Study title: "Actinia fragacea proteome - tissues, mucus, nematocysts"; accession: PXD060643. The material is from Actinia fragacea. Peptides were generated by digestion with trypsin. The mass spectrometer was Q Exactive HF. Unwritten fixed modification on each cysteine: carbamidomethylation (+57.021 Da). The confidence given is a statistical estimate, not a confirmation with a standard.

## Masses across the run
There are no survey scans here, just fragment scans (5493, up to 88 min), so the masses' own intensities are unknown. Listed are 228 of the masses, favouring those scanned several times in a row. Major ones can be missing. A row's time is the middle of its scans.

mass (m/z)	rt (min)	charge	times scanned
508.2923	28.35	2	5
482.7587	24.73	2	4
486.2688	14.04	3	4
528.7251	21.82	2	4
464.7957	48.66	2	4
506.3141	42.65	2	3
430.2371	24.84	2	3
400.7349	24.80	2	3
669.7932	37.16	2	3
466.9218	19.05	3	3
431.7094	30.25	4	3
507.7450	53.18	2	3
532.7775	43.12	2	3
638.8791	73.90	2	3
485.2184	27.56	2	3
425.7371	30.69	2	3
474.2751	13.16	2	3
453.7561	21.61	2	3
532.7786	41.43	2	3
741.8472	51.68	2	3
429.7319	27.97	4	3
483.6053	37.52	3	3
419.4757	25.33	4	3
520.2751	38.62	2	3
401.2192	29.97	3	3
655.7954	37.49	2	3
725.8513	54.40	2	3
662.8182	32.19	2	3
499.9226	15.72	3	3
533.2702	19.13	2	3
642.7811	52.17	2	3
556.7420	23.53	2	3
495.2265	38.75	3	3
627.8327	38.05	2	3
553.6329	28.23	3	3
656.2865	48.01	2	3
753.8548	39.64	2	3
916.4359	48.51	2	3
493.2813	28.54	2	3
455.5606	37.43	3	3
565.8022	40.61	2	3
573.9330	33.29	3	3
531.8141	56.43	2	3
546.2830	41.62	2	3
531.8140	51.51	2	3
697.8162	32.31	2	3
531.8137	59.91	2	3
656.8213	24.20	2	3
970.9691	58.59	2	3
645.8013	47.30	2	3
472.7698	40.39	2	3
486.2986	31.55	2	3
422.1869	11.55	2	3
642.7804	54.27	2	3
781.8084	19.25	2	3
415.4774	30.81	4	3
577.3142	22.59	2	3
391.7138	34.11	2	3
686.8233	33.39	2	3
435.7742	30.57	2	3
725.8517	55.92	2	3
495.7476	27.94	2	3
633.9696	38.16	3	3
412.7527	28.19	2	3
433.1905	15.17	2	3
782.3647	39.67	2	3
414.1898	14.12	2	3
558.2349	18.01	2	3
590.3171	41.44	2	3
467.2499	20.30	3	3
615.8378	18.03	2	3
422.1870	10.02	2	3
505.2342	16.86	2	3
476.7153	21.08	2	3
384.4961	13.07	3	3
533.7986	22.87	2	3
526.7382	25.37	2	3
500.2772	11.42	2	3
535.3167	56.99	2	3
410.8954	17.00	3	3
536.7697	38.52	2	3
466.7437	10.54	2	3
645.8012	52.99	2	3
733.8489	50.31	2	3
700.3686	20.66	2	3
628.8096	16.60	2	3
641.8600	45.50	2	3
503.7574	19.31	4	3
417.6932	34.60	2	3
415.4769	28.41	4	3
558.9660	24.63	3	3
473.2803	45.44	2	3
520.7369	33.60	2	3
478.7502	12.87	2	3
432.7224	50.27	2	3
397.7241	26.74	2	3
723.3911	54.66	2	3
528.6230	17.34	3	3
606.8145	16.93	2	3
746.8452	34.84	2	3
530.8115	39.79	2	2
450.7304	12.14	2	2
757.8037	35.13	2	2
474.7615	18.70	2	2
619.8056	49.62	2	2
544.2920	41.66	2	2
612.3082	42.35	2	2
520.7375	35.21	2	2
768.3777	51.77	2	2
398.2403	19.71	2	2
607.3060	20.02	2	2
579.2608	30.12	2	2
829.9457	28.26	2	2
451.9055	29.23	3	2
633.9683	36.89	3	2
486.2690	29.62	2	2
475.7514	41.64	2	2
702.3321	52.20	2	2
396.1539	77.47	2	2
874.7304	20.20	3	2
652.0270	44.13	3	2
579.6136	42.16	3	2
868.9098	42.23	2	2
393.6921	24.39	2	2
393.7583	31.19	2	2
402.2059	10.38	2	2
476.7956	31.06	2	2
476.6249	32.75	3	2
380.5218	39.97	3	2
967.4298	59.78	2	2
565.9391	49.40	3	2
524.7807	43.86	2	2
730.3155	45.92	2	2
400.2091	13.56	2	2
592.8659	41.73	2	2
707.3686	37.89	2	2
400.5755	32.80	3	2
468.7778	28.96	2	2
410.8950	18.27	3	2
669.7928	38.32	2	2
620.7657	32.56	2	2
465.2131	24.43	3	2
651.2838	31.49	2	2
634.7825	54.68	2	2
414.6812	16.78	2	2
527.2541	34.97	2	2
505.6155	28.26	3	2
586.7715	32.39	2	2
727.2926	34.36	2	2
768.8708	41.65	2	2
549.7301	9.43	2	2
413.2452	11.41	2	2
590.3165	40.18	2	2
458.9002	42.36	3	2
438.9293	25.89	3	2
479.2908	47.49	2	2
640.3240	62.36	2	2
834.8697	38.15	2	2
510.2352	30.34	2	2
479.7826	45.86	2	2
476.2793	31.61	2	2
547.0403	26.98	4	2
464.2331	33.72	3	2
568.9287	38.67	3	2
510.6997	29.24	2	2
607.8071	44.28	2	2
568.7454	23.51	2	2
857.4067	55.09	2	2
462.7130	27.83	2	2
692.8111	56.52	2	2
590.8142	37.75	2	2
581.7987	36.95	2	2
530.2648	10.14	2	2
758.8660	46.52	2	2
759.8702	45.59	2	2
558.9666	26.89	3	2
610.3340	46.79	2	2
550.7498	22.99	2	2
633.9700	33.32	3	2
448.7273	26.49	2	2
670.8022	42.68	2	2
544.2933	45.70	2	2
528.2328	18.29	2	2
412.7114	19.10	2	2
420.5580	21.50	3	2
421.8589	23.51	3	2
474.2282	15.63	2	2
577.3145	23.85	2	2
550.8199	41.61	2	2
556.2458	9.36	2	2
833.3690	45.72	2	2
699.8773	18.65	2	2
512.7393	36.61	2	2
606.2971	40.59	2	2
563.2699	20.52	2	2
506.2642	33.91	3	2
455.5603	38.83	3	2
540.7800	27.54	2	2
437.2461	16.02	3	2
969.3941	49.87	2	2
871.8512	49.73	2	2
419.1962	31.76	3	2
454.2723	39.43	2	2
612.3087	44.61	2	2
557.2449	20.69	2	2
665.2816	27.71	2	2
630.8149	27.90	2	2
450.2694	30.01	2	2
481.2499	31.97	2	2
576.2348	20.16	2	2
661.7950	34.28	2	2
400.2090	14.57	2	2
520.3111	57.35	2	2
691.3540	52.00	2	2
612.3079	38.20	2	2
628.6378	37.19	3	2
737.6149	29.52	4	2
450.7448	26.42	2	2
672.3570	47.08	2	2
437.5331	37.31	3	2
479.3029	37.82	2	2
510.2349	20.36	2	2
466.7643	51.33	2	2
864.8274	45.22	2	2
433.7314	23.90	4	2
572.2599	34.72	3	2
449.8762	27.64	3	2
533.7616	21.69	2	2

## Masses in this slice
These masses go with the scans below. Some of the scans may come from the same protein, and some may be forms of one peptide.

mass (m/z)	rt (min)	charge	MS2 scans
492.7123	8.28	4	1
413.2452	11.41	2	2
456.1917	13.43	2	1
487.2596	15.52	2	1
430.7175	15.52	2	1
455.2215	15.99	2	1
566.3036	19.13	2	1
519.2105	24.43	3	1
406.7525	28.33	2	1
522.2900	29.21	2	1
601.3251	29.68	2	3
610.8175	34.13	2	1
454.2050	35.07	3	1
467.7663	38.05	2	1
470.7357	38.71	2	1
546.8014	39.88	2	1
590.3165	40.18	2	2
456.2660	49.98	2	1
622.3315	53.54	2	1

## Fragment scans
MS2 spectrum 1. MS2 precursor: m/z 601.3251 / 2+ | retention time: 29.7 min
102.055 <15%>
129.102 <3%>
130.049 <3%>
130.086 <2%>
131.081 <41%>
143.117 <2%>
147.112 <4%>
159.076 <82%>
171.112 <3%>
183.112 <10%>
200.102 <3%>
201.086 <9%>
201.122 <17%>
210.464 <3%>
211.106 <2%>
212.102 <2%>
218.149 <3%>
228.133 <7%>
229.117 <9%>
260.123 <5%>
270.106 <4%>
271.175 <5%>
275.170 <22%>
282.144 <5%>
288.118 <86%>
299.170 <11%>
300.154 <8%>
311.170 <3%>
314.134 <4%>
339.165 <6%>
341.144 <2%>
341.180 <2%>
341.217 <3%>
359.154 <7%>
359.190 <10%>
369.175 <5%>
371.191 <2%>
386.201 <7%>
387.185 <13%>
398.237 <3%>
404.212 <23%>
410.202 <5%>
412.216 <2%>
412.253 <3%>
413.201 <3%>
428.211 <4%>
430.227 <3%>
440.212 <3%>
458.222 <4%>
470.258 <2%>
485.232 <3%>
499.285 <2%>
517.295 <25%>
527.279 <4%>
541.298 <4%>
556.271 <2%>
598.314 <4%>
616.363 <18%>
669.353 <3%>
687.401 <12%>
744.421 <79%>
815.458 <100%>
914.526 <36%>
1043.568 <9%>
Suggested sequence: SAEVAGAVIEGAK (confidence 99%)
From: DELTA-actitoxin-Afr1b (P0DUW8, Actinia fragacea)
What each peak is:
102.055 <15%> "E immonium"
129.102 <3%> "y1-H2O"
130.049 <3%> "none"
130.086 <2%> "y1-NH3"
131.081 <41%> "a2"
143.117 <2%> "internal VA-CO"
147.112 <4%> "y1"
159.076 <82%> "b2"
171.112 <3%> "internal VA"
183.112 <10%> "none"
200.102 <3%> "internal AGA"
201.086 <9%> "internal AE"
201.122 <17%> "y2-NH3"
210.464 <3%> "none"
211.106 <2%> "internal EV-H2O"
212.102 <2%> "none"
218.149 <3%> "y2"
228.133 <7%> "internal VAG"
229.117 <9%> "internal EV"
260.123 <5%> "a3"
270.106 <4%> "b3-H2O"
271.175 <5%> "none"
275.170 <22%> "y3"
282.144 <5%> "internal AEV-H2O"
288.118 <86%> "b3"
299.170 <11%> "internal VAGA"
300.154 <8%> "internal AEV"
311.170 <3%> "none"
314.134 <4%> "none"
339.165 <6%> "none"
341.144 <2%> "none"
341.180 <2%> "none"
341.217 <3%> "internal GAVI"
359.154 <7%> "none"
359.190 <10%> "a4"
369.175 <5%> "b4-H2O"
371.191 <2%> "internal AEVA"
386.201 <7%> "y4-H2O"
387.185 <13%> "b4"
398.237 <3%> "none"
404.212 <23%> "y4"
410.202 <5%> "none"
412.216 <2%> "none"
412.253 <3%> "none"
413.201 <3%> "none"
428.211 <4%> "none"
430.227 <3%> "a5"
440.212 <3%> "b5-H2O"
458.222 <4%> "b5"
470.258 <2%> "none"
485.232 <3%> "none"
499.285 <2%> "y5-H2O"
517.295 <25%> "y5"
527.279 <4%> "none"
541.298 <4%> "none"
556.271 <2%> "none"
598.314 <4%> "none"
616.363 <18%> "y6"
669.353 <3%> "none"
687.401 <12%> "y7"
744.421 <79%> "y8"
815.458 <100%> "y9"
914.526 <36%> "y10"
1043.568 <9%> "y11"

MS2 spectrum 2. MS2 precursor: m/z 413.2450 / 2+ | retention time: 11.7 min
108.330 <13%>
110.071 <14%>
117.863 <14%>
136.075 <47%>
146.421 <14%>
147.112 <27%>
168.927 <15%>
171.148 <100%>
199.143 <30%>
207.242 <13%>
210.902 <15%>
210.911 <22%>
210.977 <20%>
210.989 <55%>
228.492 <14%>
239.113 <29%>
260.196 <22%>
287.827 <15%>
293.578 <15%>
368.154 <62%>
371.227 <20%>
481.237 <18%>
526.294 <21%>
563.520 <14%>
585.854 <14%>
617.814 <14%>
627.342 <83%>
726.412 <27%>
Suggested sequence: VVTHELK (confidence 98%)
From: a variant or close relative of Uncharacterized protein LOC116298543 (LOC116298543, A0A6P8ICS9, Actinia tenebrosa)
What each peak is:
108.330 <13%> "none"
110.071 <14%> "H immonium"
117.863 <14%> "none"
136.075 <47%> "none"
146.421 <14%> "none"
147.112 <27%> "y1"
168.927 <15%> "none"
171.148 <100%> "a2"
199.143 <30%> "b2"
207.242 <13%> "none"
210.902 <15%> "none"
210.911 <22%> "none"
210.977 <20%> "none"
210.989 <55%> "none"
228.492 <14%> "none"
239.113 <29%> "internal TH"
260.196 <22%> "y2"
287.827 <15%> "none"
293.578 <15%> "none"
368.154 <62%> "internal THE"
371.227 <20%> "y3-H2O"
481.237 <18%> "internal THEL"
526.294 <21%> "y4"
563.520 <14%> "none"
585.854 <14%> "none"
617.814 <14%> "none"
627.342 <83%> "y5"
726.412 <27%> "y6"

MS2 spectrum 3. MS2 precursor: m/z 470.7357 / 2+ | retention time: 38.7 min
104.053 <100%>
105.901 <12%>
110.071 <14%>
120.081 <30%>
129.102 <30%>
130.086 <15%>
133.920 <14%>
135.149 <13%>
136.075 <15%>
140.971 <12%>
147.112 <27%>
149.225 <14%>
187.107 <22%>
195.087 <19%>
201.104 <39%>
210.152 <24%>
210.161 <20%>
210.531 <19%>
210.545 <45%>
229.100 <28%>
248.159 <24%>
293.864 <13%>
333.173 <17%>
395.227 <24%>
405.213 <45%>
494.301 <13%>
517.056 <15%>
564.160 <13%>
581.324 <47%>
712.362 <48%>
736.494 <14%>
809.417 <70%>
Suggested sequence: not identified

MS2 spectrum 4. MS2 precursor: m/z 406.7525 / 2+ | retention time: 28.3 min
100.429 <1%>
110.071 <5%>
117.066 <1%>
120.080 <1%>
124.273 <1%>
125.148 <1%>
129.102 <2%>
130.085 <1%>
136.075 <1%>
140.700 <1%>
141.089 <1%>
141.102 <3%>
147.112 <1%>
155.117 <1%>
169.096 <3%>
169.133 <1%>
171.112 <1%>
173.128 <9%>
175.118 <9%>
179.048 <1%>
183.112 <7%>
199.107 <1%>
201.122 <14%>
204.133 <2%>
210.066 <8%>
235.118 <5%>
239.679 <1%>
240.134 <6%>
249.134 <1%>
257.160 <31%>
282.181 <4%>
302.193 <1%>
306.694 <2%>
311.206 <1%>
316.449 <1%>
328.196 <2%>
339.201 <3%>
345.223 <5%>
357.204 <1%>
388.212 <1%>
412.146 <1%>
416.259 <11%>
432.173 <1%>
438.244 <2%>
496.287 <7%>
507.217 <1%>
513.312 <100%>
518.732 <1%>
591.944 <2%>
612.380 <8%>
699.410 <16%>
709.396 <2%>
Suggested sequence: LSVPAGVR[+14.0157] (confidence 30%)
From: Uncharacterized protein LOC116296163 isoform X1 (LOC116296163, A0A6P8I4Z4, Actinia tenebrosa), if the peptide is right
What each peak is:
100.429 <1%> "none"
110.071 <5%> "none"
117.066 <1%> "none"
120.080 <1%> "none"
124.273 <1%> "none"
125.148 <1%> "none"
129.102 <2%> "none"
130.085 <1%> "none"
136.075 <1%> "none"
140.700 <1%> "none"
141.089 <1%> "none"
141.102 <3%> "internal PA-CO"
147.112 <1%> "none"
155.117 <1%> "none"
169.096 <3%> "internal PA"
169.133 <1%> "none"
171.112 <1%> "none"
173.128 <9%> "a2"
175.118 <9%> "none"
179.048 <1%> "none"
183.112 <7%> "b2-H2O"
199.107 <1%> "none"
201.122 <14%> "b2"
204.133 <2%> "none"
210.066 <8%> "none"
235.118 <5%> "none"
239.679 <1%> "none"
240.134 <6%> "none"
249.134 <1%> "none"
257.160 <31%> "y5++"
282.181 <4%> "b3-H2O"
302.193 <1%> "none"
306.694 <2%> "y6++"
311.206 <1%> "none"
316.449 <1%> "none"
328.196 <2%> "y3-NH3"
339.201 <3%> "none"
345.223 <5%> "y3"
357.204 <1%> "none"
388.212 <1%> "none"
412.146 <1%> "none"
416.259 <11%> "y4"
432.173 <1%> "none"
438.244 <2%> "none"
496.287 <7%> "y5-NH3"
507.217 <1%> "none"
513.312 <100%> "y5"
518.732 <1%> "none"
591.944 <2%> "none"
612.380 <8%> "y6"
699.410 <16%> "y7"
709.396 <2%> "none"

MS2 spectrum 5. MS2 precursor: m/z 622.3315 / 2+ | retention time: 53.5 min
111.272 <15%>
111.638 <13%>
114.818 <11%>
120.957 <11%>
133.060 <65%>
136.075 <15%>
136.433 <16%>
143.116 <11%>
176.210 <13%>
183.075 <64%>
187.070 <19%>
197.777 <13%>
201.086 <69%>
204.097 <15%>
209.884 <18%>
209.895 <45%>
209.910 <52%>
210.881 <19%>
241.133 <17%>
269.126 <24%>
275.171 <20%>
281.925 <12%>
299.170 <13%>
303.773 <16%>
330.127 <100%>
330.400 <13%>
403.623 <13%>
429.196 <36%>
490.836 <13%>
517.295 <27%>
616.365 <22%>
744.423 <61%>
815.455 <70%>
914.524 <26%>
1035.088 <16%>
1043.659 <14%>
Compared with scan 1, this peptide measures about 42.01 Da heavier. Shared peaks include that scan's y3, y5, y6, y8, y9 and y10. Shifted by that mass: scan 1's b2 to 201.09, b3 to 330.13, b4 to 429.20.
Suggested sequence: [+42.0106]-SAEVAGAVIEGAK (confidence 99%)
From: DELTA-actitoxin-Afr1b (P0DUW8, Actinia fragacea)
What each peak is:
111.272 <15%> "none"
111.638 <13%> "none"
114.818 <11%> "none"
120.957 <11%> "none"
133.060 <65%> "none"
136.075 <15%> "none"
136.433 <16%> "none"
143.116 <11%> "none"
176.210 <13%> "none"
183.075 <64%> "b2-H2O"
187.070 <19%> "internal EG"
197.777 <13%> "none"
201.086 <69%> "b2"
204.097 <15%> "none"
209.884 <18%> "none"
209.895 <45%> "none"
209.910 <52%> "none"
210.881 <19%> "none"
241.133 <17%> "none"
269.126 <24%> "none"
275.171 <20%> "y3"
281.925 <12%> "none"
299.170 <13%> "internal VAGA"
303.773 <16%> "none"
330.127 <100%> "b3"
330.400 <13%> "none"
403.623 <13%> "none"
429.196 <36%> "b4"
490.836 <13%> "none"
517.295 <27%> "y5"
616.365 <22%> "y6"
744.423 <61%> "y8"
815.455 <70%> "y9"
914.524 <26%> "y10"
1035.088 <16%> "none"
1043.659 <14%> "none"

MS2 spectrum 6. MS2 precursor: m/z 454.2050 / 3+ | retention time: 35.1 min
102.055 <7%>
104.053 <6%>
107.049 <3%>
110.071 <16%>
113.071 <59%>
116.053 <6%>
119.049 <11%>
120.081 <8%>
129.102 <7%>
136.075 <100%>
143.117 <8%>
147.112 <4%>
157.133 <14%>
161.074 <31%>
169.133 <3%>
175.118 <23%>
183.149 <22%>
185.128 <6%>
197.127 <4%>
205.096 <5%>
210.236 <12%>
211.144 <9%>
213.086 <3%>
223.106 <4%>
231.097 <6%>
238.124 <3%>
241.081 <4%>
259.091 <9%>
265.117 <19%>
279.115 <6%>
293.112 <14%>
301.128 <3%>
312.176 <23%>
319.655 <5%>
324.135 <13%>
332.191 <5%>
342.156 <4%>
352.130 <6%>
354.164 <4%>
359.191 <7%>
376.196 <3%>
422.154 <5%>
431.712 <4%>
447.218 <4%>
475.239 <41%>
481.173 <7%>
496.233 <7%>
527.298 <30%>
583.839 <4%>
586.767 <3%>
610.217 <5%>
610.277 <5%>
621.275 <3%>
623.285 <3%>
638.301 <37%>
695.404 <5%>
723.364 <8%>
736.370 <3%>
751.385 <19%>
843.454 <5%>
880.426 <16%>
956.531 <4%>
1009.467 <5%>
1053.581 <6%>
Suggested sequence: unidentified

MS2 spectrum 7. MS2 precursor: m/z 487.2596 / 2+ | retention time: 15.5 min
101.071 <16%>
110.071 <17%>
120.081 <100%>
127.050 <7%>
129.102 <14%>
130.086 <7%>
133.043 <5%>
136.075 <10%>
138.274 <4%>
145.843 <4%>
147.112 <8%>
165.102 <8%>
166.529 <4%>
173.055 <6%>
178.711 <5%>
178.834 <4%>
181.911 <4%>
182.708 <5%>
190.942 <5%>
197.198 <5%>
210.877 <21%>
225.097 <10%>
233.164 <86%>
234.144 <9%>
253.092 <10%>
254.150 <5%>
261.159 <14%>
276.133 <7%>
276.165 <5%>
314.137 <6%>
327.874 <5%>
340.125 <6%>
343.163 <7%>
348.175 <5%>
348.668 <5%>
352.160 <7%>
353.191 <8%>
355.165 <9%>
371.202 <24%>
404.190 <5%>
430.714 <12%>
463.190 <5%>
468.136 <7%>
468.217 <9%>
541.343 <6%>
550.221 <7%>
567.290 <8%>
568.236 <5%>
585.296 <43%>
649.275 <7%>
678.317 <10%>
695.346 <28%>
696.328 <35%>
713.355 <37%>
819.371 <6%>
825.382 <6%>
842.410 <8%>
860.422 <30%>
Suggested sequence: LFQVDHSK (confidence 99%)
From: Mammalian ependymin-related protein 1-like (LOC116299581, A0A6P8I695, Actinia tenebrosa)
What each peak is:
101.071 <16%> "Q immonium"
110.071 <17%> "H immonium"
120.081 <100%> "F immonium"
127.050 <7%> "none"
129.102 <14%> "y1-H2O"
130.086 <7%> "y1-NH3"
133.043 <5%> "none"
136.075 <10%> "none"
138.274 <4%> "none"
145.843 <4%> "none"
147.112 <8%> "y1"
165.102 <8%> "none"
166.529 <4%> "none"
173.055 <6%> "none"
178.711 <5%> "none"
178.834 <4%> "none"
181.911 <4%> "none"
182.708 <5%> "none"
190.942 <5%> "none"
197.198 <5%> "none"
210.877 <21%> "none"
225.097 <10%> "internal HS"
233.164 <86%> "a2"
234.144 <9%> "y2"
253.092 <10%> "internal DH"
254.150 <5%> "none"
261.159 <14%> "b2"
276.133 <7%> "internal FQ"
276.165 <5%> "none"
314.137 <6%> "none"
327.874 <5%> "none"
340.125 <6%> "internal DHS"
343.163 <7%> "none"
348.175 <5%> "y6-H2O++"
348.668 <5%> "y6-NH3++"
352.160 <7%> "internal VDH"
353.191 <8%> "y3-H2O"
355.165 <9%> "none"
371.202 <24%> "y3"
404.190 <5%> "none"
430.714 <12%> "y7++"
463.190 <5%> "none"
468.136 <7%> "none"
468.217 <9%> "y4-H2O"
541.343 <6%> "none"
550.221 <7%> "none"
567.290 <8%> "y5-H2O"
568.236 <5%> "none"
585.296 <43%> "y5"
649.275 <7%> "none"
678.317 <10%> "none"
695.346 <28%> "y6-H2O"
696.328 <35%> "y6-NH3"
713.355 <37%> "y6"
819.371 <6%> "none"
825.382 <6%> "none"
842.410 <8%> "y7-H2O"
860.422 <30%> "y7"

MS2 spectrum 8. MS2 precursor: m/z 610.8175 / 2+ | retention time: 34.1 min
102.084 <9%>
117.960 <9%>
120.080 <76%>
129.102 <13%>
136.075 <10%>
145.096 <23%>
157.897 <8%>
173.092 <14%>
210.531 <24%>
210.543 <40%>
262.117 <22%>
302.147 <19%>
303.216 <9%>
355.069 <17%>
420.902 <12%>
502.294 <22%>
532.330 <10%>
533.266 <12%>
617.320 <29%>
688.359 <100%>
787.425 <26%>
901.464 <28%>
Suggested sequence: unidentified

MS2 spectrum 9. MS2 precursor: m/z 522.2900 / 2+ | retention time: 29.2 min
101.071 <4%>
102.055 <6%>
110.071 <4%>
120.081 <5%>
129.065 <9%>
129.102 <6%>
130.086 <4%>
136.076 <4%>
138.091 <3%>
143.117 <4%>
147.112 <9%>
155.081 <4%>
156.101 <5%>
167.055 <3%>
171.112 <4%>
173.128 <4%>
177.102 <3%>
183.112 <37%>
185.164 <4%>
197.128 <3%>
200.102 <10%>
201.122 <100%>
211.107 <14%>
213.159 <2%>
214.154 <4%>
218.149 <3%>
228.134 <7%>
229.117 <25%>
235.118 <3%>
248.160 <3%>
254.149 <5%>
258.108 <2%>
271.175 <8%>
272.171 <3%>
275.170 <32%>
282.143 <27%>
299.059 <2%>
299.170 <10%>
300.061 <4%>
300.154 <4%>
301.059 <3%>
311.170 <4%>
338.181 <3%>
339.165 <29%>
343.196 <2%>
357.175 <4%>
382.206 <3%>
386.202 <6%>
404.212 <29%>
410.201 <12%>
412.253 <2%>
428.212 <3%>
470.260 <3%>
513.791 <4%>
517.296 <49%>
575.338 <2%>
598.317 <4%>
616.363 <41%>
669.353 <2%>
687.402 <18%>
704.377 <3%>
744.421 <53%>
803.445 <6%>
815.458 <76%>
Against scan 1, this peptide measures about 158.07 Da lighter. The peaks in common include that scan's y2, y3, y4, y5, y6, y7, y8 and y9. Moved by the same mass: that scan's b4 to 229.12 (b2 here), b5 to 300.15 (b3 here).
Suggested sequence: EVAGAVIEGAK (confidence 99%)
From: DELTA-actitoxin-Afr1b (P0DUW8, Actinia fragacea)
What each peak is:
101.071 <4%> "internal AG-CO"
102.055 <6%> "a1"
110.071 <4%> "none"
120.081 <5%> "none"
129.065 <9%> "internal AG"
129.102 <6%> "y1-H2O"
130.086 <4%> "y1-NH3"
136.076 <4%> "none"
138.091 <3%> "none"
143.117 <4%> "internal VA-CO"
147.112 <9%> "y1"
155.081 <4%> "none"
156.101 <5%> "none"
167.055 <3%> "none"
171.112 <4%> "internal VA"
173.128 <4%> "none"
177.102 <3%> "none"
183.112 <37%> "none"
185.164 <4%> "internal VI-CO"
197.128 <3%> "none"
200.102 <10%> "internal AGA"
201.122 <100%> "a2"
211.107 <14%> "b2-H2O"
213.159 <2%> "internal VI"
214.154 <4%> "none"
218.149 <3%> "y2"
228.134 <7%> "internal VAG"
229.117 <25%> "b2"
235.118 <3%> "none"
248.160 <3%> "none"
254.149 <5%> "none"
258.108 <2%> "internal EGA"
271.175 <8%> "none"
272.171 <3%> "none"
275.170 <32%> "y3"
282.143 <27%> "b3-H2O"
299.059 <2%> "none"
299.170 <10%> "internal VAGA"
300.061 <4%> "none"
300.154 <4%> "b3"
301.059 <3%> "none"
311.170 <4%> "none"
338.181 <3%> "none"
339.165 <29%> "b4-H2O"
343.196 <2%> "none"
357.175 <4%> "b4"
382.206 <3%> "none"
386.202 <6%> "y4-H2O"
404.212 <29%> "y4"
410.201 <12%> "b5-H2O"
412.253 <2%> "none"
428.212 <3%> "b5"
470.260 <3%> "none"
513.791 <4%> "none"
517.296 <49%> "y5"
575.338 <2%> "none"
598.317 <4%> "none"
616.363 <41%> "y6"
669.353 <2%> "none"
687.402 <18%> "y7"
704.377 <3%> "none"
744.421 <53%> "y8"
803.445 <6%> "none"
815.458 <76%> "y9"

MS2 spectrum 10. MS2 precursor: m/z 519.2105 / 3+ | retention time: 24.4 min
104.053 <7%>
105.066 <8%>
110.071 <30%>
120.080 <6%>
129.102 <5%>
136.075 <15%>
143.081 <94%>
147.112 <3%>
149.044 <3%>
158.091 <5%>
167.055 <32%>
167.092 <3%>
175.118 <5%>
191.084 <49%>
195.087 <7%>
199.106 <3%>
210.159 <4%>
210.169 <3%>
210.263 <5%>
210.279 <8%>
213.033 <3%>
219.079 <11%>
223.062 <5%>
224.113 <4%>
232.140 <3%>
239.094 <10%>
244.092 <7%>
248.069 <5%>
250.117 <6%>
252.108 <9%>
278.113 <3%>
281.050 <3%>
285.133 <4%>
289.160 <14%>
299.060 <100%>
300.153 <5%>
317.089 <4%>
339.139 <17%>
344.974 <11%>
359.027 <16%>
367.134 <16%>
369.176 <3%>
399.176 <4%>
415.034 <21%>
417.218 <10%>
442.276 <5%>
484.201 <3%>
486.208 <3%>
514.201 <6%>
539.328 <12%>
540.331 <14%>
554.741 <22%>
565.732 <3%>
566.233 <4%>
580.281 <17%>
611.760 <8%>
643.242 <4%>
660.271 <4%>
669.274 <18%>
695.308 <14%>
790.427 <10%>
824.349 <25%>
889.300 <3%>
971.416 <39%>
Suggested sequence: SMDGGHFEDYQGGR (confidence 99%)
From: Uncharacterized protein LOC116298543 (LOC116298543, A0A6P8ICS9, Actinia tenebrosa)
What each peak is:
104.053 <7%> "M immonium"
105.066 <8%> "none"
110.071 <30%> "H immonium"
120.080 <6%> "F immonium"
129.102 <5%> "none"
136.075 <15%> "Y immonium"
143.081 <94%> "none"
147.112 <3%> "none"
149.044 <3%> "none"
158.091 <5%> "y1-NH3"
167.055 <32%> "none"
167.092 <3%> "none"
175.118 <5%> "y1"
191.084 <49%> "a2"
195.087 <7%> "none"
199.106 <3%> "none"
210.159 <4%> "none"
210.169 <3%> "none"
210.263 <5%> "none"
210.279 <8%> "none"
213.033 <3%> "none"
219.079 <11%> "b2"
223.062 <5%> "none"
224.113 <4%> "none"
232.140 <3%> "y2"
239.094 <10%> "none"
244.092 <7%> "none"
248.069 <5%> "none"
250.117 <6%> "none"
252.108 <9%> "internal GGH"
278.113 <3%> "none"
281.050 <3%> "none"
285.133 <4%> "none"
289.160 <14%> "y3"
299.060 <100%> "none"
300.153 <5%> "none"
317.089 <4%> "none"
339.139 <17%> "none"
344.974 <11%> "none"
359.027 <16%> "none"
367.134 <16%> "internal DGGH"
369.176 <3%> "none"
399.176 <4%> "internal GGHF"
415.034 <21%> "none"
417.218 <10%> "y4"
442.276 <5%> "none"
484.201 <3%> "none"
486.208 <3%> "y8++"
514.201 <6%> "none"
539.328 <12%> "none"
540.331 <14%> "none"
554.741 <22%> "y9++"
565.732 <3%> "none"
566.233 <4%> "none"
580.281 <17%> "y5"
611.760 <8%> "y11++"
643.242 <4%> "none"
660.271 <4%> "y12-H2O++"
669.274 <18%> "y12++"
695.308 <14%> "y6"
790.427 <10%> "none"
824.349 <25%> "y7"
889.300 <3%> "none"
971.416 <39%> "y8"

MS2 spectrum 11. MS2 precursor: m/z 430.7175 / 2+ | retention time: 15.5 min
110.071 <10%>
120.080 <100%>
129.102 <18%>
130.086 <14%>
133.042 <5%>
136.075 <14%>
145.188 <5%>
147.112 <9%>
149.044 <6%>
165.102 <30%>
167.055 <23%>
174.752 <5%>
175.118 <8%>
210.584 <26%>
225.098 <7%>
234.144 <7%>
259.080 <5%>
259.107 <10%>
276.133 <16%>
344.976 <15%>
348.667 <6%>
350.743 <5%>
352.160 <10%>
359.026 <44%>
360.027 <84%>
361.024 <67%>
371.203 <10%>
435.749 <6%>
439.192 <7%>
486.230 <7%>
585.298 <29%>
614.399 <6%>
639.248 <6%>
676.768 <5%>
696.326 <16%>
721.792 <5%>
Against scan 7, the neutral mass is about 113.08 Da lighter. Recurring here: that scan's y1, y2, y3 and y5.
Suggested sequence: FQVDHSK (confidence 99%)
From: Mammalian ependymin-related protein 1-like (LOC116299581, A0A6P8I695, Actinia tenebrosa)
What each peak is:
110.071 <10%> "H immonium"
120.080 <100%> "F immonium"
129.102 <18%> "y1-H2O"
130.086 <14%> "y1-NH3"
133.042 <5%> "none"
136.075 <14%> "none"
145.188 <5%> "none"
147.112 <9%> "y1"
149.044 <6%> "none"
165.102 <30%> "none"
167.055 <23%> "none"
174.752 <5%> "none"
175.118 <8%> "none"
210.584 <26%> "none"
225.098 <7%> "none"
234.144 <7%> "y2"
259.080 <5%> "none"
259.107 <10%> "b2-NH3"
276.133 <16%> "b2"
344.976 <15%> "none"
348.667 <6%> "y6-NH3++"
350.743 <5%> "none"
352.160 <10%> "internal VDH"
359.026 <44%> "none"
360.027 <84%> "none"
361.024 <67%> "none"
371.203 <10%> "y3"
435.749 <6%> "none"
439.192 <7%> "internal VDHS"
486.230 <7%> "y4"
585.298 <29%> "y5"
614.399 <6%> "none"
639.248 <6%> "none"
676.768 <5%> "none"
696.326 <16%> "y6-NH3"
721.792 <5%> "none"

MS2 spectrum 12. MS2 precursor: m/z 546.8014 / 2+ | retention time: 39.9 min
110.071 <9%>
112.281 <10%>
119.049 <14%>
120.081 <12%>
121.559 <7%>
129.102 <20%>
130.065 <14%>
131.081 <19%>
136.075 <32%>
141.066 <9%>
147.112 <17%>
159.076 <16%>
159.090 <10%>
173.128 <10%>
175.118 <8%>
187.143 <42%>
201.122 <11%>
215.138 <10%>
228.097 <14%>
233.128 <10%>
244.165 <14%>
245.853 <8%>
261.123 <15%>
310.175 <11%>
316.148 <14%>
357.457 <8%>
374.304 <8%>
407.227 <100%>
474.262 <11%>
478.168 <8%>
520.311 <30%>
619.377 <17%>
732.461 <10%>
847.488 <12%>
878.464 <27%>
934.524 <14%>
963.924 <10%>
Suggested sequence: GTSDIVLPYK (confidence 99%)
From: DELTA-actitoxin-Aeq1c (LOC116288142, A0A6P8H2W4, Actinia tenebrosa)
What each peak is:
110.071 <9%> "none"
112.281 <10%> "none"
119.049 <14%> "none"
120.081 <12%> "none"
121.559 <7%> "none"
129.102 <20%> "y1-H2O"
130.065 <14%> "none"
131.081 <19%> "a2"
136.075 <32%> "Y immonium"
141.066 <9%> "b2-H2O"
147.112 <17%> "y1"
159.076 <16%> "b2"
159.090 <10%> "none"
173.128 <10%> "none"
175.118 <8%> "none"
187.143 <42%> "none"
201.122 <11%> "none"
215.138 <10%> "none"
228.097 <14%> "b3-H2O"
233.128 <10%> "internal PY-CO"
244.165 <14%> "none"
245.853 <8%> "none"
261.123 <15%> "internal PY"
310.175 <11%> "y2"
316.148 <14%> "internal SDI"
357.457 <8%> "none"
374.304 <8%> "none"
407.227 <100%> "y3"
474.262 <11%> "none"
478.168 <8%> "none"
520.311 <30%> "y4"
619.377 <17%> "y5"
732.461 <10%> "y6"
847.488 <12%> "y7"
878.464 <27%> "none"
934.524 <14%> "y8"
963.924 <10%> "none"

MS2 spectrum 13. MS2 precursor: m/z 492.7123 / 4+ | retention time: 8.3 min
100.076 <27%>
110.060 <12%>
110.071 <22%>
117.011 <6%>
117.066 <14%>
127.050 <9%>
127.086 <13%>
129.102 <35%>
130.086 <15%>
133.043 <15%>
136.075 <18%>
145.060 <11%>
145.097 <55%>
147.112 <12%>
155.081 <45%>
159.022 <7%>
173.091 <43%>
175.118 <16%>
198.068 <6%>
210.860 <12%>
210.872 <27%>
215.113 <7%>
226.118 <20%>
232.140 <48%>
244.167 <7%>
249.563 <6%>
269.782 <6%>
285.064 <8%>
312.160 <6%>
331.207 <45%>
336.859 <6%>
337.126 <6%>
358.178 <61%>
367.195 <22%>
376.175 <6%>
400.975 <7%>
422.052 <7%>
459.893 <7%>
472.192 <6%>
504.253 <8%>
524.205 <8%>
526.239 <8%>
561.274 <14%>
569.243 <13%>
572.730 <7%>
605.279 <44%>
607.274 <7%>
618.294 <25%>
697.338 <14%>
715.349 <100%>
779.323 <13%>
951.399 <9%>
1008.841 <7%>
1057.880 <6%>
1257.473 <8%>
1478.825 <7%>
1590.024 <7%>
Suggested sequence: unassigned

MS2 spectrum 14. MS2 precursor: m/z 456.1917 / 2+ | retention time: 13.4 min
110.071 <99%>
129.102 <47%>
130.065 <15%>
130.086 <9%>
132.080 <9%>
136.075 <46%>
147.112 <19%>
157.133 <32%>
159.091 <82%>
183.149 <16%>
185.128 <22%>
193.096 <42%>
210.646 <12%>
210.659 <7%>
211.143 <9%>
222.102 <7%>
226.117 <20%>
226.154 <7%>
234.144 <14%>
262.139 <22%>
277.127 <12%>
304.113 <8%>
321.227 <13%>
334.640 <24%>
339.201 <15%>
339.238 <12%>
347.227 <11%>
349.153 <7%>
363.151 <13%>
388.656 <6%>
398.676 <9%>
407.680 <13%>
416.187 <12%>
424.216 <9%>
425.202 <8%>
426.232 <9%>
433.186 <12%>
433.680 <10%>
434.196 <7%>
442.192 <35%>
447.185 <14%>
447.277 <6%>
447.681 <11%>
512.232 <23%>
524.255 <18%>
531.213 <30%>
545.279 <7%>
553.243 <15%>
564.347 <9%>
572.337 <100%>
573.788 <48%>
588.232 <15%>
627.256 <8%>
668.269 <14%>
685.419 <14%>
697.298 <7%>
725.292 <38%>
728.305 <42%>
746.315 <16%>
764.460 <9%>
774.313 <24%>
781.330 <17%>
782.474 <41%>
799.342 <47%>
Suggested sequence: not identified

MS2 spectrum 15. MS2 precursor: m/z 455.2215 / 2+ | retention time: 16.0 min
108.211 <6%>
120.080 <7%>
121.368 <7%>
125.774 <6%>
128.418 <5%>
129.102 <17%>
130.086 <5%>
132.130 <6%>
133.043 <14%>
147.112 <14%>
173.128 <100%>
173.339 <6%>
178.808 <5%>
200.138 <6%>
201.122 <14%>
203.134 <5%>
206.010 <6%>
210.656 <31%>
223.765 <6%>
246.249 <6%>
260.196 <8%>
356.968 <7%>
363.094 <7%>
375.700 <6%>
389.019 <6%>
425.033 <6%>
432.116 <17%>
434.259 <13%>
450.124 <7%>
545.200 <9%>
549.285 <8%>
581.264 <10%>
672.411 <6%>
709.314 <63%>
Suggested sequence: SLCDSSIK (confidence 99%)
From: Neurogenic locus notch homolog protein 1-like (LOC116300379, A0A6P8IF13, Actinia tenebrosa)
What each peak is:
108.211 <6%> "none"
120.080 <7%> "none"
121.368 <7%> "none"
125.774 <6%> "none"
128.418 <5%> "none"
129.102 <17%> "y1-H2O"
130.086 <5%> "y1-NH3"
132.130 <6%> "none"
133.043 <14%> "C(cam) immonium"
147.112 <14%> "y1"
173.128 <100%> "a2"
173.339 <6%> "none"
178.808 <5%> "none"
200.138 <6%> "none"
201.122 <14%> "b2"
203.134 <5%> "none"
206.010 <6%> "none"
210.656 <31%> "none"
223.765 <6%> "none"
246.249 <6%> "none"
260.196 <8%> "y2"
356.968 <7%> "none"
363.094 <7%> "internal CDS"
375.700 <6%> "none"
389.019 <6%> "none"
425.033 <6%> "none"
432.116 <17%> "none"
434.259 <13%> "y4"
450.124 <7%> "internal CDSS"
545.200 <9%> "b5-H2O"
549.285 <8%> "y5"
581.264 <10%> "none"
672.411 <6%> "none"
709.314 <63%> "y6"

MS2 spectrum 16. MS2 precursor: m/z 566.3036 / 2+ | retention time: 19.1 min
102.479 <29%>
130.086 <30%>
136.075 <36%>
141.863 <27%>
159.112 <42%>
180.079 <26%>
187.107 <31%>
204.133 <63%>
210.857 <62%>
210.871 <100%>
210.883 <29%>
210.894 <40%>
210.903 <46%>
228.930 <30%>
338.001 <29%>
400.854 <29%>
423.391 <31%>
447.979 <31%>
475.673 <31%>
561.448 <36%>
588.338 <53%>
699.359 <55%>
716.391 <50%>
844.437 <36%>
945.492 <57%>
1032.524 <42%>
Suggested sequence: VSTQQGDVLGK (confidence 99%)
From: Cholinesterase 1-like (LOC116287350, A0A6P8HBL6, Actinia tenebrosa)
What each peak is:
102.479 <29%> "none"
130.086 <30%> "y1-NH3"
136.075 <36%> "none"
141.863 <27%> "none"
159.112 <42%> "a2"
180.079 <26%> "none"
187.107 <31%> "b2"
204.133 <63%> "y2"
210.857 <62%> "none"
210.871 <100%> "none"
210.883 <29%> "none"
210.894 <40%> "none"
210.903 <46%> "none"
228.930 <30%> "none"
338.001 <29%> "none"
400.854 <29%> "none"
423.391 <31%> "none"
447.979 <31%> "none"
475.673 <31%> "none"
561.448 <36%> "none"
588.338 <53%> "y6"
699.359 <55%> "y7-NH3"
716.391 <50%> "y7"
844.437 <36%> "y8"
945.492 <57%> "y9"
1032.524 <42%> "y10"

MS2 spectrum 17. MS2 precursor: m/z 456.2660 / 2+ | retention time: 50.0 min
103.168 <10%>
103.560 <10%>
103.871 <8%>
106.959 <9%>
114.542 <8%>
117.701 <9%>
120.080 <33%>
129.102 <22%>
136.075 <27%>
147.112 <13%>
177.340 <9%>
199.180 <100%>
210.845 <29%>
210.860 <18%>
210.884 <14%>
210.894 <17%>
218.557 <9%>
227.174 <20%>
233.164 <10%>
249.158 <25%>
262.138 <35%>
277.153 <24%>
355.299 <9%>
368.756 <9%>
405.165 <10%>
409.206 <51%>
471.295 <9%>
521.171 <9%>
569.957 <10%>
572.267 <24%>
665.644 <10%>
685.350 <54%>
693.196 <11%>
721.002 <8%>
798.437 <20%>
Suggested sequence: LILYFDK (confidence 98%)
From: CD109 antigen (LOC116299474, A0A6P8I7L3, Actinia tenebrosa)
What each peak is:
103.168 <10%> "none"
103.560 <10%> "none"
103.871 <8%> "none"
106.959 <9%> "none"
114.542 <8%> "none"
117.701 <9%> "none"
120.080 <33%> "F immonium"
129.102 <22%> "y1-H2O"
136.075 <27%> "Y immonium"
147.112 <13%> "y1"
177.340 <9%> "none"
199.180 <100%> "a2"
210.845 <29%> "none"
210.860 <18%> "none"
210.884 <14%> "none"
210.894 <17%> "none"
218.557 <9%> "none"
227.174 <20%> "b2"
233.164 <10%> "none"
249.158 <25%> "internal LY-CO"
262.138 <35%> "y2"
277.153 <24%> "internal LY"
355.299 <9%> "none"
368.756 <9%> "none"
405.165 <10%> "none"
409.206 <51%> "y3"
471.295 <9%> "none"
521.171 <9%> "none"
569.957 <10%> "none"
572.267 <24%> "y4"
665.644 <10%> "none"
685.350 <54%> "y5"
693.196 <11%> "none"
721.002 <8%> "none"
798.437 <20%> "y6"

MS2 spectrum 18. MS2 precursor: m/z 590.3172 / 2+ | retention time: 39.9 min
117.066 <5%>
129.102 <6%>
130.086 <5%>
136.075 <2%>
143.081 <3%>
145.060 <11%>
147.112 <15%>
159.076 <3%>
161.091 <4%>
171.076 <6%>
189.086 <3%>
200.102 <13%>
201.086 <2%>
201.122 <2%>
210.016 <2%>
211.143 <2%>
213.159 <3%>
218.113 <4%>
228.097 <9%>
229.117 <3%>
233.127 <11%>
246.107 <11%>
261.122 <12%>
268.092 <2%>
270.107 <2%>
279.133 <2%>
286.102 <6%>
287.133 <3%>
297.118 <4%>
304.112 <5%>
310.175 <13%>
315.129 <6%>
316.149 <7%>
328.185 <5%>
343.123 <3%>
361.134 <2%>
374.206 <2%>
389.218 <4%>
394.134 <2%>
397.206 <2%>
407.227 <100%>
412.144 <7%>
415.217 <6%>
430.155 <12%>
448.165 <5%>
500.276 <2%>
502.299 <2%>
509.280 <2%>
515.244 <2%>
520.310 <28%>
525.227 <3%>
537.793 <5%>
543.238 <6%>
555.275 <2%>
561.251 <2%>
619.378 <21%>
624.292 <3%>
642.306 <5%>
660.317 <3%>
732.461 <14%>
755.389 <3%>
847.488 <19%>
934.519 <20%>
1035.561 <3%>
Compared with scan 12, this peptide measures about 87.03 Da heavier. Recurring here: scan 12's y1, y2, y3, y4, y5, y6, y7 and y8. Shifted by that mass: scan 12's b2 to 246.11 (b3 here).
Suggested sequence: SGTSDIVLPYK (confidence 99%)
From: DELTA-actitoxin-Aeq1c (LOC116288142, A0A6P8H2W4, Actinia tenebrosa)
What each peak is:
117.066 <5%> "a2"
129.102 <6%> "y1-H2O"
130.086 <5%> "y1-NH3"
136.075 <2%> "Y immonium"
143.081 <3%> "none"
145.060 <11%> "b2"
147.112 <15%> "y1"
159.076 <3%> "internal GT"
161.091 <4%> "internal TS-CO"
171.076 <6%> "internal TS-H2O"
189.086 <3%> "internal TS"
200.102 <13%> "none"
201.086 <2%> "none"
201.122 <2%> "internal DI-CO"
210.016 <2%> "none"
211.143 <2%> "internal LP"
213.159 <3%> "internal IV"
218.113 <4%> "a3"
228.097 <9%> "b3-H2O"
229.117 <3%> "internal DI"
233.127 <11%> "internal PY-CO"
246.107 <11%> "b3"
261.122 <12%> "internal PY"
268.092 <2%> "none"
270.107 <2%> "none"
279.133 <2%> "none"
286.102 <6%> "internal TSD-H2O"
287.133 <3%> "none"
297.118 <4%> "none"
304.112 <5%> "internal TSD"
310.175 <13%> "y2"
315.129 <6%> "b4-H2O"
316.149 <7%> "internal SDI"
328.185 <5%> "internal DIV"
343.123 <3%> "none"
361.134 <2%> "internal GTSD"
374.206 <2%> "internal LPY"
389.218 <4%> "y3-H2O"
394.134 <2%> "none"
397.206 <2%> "none"
407.227 <100%> "y3"
412.144 <7%> "none"
415.217 <6%> "internal SDIV"
430.155 <12%> "b5-H2O"
448.165 <5%> "b5"
500.276 <2%> "none"
502.299 <2%> "y4-H2O"
509.280 <2%> "y9-H2O++"
515.244 <2%> "none"
520.310 <28%> "y4"
525.227 <3%> "none"
537.793 <5%> "y10-H2O++"
543.238 <6%> "b6-H2O"
555.275 <2%> "none"
561.251 <2%> "b6"
619.378 <21%> "y5"
624.292 <3%> "none"
642.306 <5%> "b7-H2O"
660.317 <3%> "b7"
732.461 <14%> "y6"
755.389 <3%> "b8-H2O"
847.488 <19%> "y7"
934.519 <20%> "y8"
1035.561 <3%> "y9"

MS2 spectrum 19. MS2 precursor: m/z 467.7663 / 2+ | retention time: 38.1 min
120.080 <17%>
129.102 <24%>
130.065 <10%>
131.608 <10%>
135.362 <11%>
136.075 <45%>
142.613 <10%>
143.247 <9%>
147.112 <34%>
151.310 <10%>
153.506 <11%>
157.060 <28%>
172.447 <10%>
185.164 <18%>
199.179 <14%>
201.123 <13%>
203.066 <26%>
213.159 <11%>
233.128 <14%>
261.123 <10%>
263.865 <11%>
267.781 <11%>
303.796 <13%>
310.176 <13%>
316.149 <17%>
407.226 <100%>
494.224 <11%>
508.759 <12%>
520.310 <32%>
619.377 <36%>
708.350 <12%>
Relative to scan 12, this peptide measures about 158.07 Da lighter. The peaks in common include that scan's y1, y2, y3, y4 and y5.
Suggested sequence: SDIVLPYK (confidence 99%)
From: DELTA-actitoxin-Aeq1c (LOC116288142, A0A6P8H2W4, Actinia tenebrosa)
What each peak is:
120.080 <17%> "none"
129.102 <24%> "y1-H2O"
130.065 <10%> "none"
131.608 <10%> "none"
135.362 <11%> "none"
136.075 <45%> "Y immonium"
142.613 <10%> "none"
143.247 <9%> "none"
147.112 <34%> "y1"
151.310 <10%> "none"
153.506 <11%> "none"
157.060 <28%> "none"
172.447 <10%> "none"
185.164 <18%> "internal IV-CO"
199.179 <14%> "none"
201.123 <13%> "none"
203.066 <26%> "b2"
213.159 <11%> "internal IV"
233.128 <14%> "internal PY-CO"
261.123 <10%> "internal PY"
263.865 <11%> "none"
267.781 <11%> "none"
303.796 <13%> "none"
310.176 <13%> "y2"
316.149 <17%> "b3"
407.226 <100%> "y3"
494.224 <11%> "none"
508.759 <12%> "none"
520.310 <32%> "y4"
619.377 <36%> "y5"
708.350 <12%> "none"

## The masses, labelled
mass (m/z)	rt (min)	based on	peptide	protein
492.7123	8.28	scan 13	unknown	-
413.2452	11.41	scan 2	VVTHELK	a variant or close relative of Uncharacterized protein LOC116298543 (A0A6P8ICS9)
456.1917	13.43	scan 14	unknown	-
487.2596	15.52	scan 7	LFQVDHSK	Mammalian ependymin-related protein 1-like (A0A6P8I695)
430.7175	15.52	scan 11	FQVDHSK	Mammalian ependymin-related protein 1-like (A0A6P8I695)
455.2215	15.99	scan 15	SLCDSSIK	Neurogenic locus notch homolog protein 1-like (A0A6P8IF13)
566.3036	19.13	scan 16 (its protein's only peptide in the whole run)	VSTQQGDVLGK	Cholinesterase 1-like (A0A6P8HBL6) (rests on one peptide)
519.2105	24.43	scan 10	SMDGGHFEDYQGGR	Uncharacterized protein LOC116298543 (A0A6P8ICS9)
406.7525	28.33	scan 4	LSVPAGVR[+14.0157] (only a guess)	Uncharacterized protein LOC116296163 isoform X1 (A0A6P8I4Z4), if the peptide is right
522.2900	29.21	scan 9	EVAGAVIEGAK	DELTA-actitoxin-Afr1b (P0DUW8)
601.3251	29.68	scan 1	SAEVAGAVIEGAK	DELTA-actitoxin-Afr1b (P0DUW8)
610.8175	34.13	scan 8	unknown	-
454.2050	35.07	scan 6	unknown	-
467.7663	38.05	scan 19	SDIVLPYK	DELTA-actitoxin-Aeq1c (A0A6P8H2W4)
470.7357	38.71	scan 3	unknown	-
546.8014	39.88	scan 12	GTSDIVLPYK	DELTA-actitoxin-Aeq1c (A0A6P8H2W4)
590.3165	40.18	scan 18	SGTSDIVLPYK	DELTA-actitoxin-Aeq1c (A0A6P8H2W4)
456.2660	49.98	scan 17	LILYFDK	CD109 antigen (A0A6P8I7L3)
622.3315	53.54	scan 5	[+42.0106]-SAEVAGAVIEGAK	DELTA-actitoxin-Afr1b (P0DUW8)

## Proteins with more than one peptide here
- Scans 1, 5 and 9: 2 peptides of DELTA-actitoxin-Afr1b (P0DUW8, Actinia fragacea). These scans cover residues 1-13 of its 20 residues.
- Scans 2 and 10: 2 peptides of Uncharacterized protein LOC116298543 (LOC116298543, A0A6P8ICS9, Actinia tenebrosa) or of its close relatives.
- Scans 7 and 11: 2 peptides of Mammalian ependymin-related protein 1-like (LOC116299581, A0A6P8I695, Actinia tenebrosa). These scans cover residues 32-39 of its 209 residues.
- Scans 12, 18 and 19: 3 peptides of DELTA-actitoxin-Aeq1c (LOC116288142, A0A6P8H2W4, Actinia tenebrosa). These scans cover residues 89-99 of its 214 residues.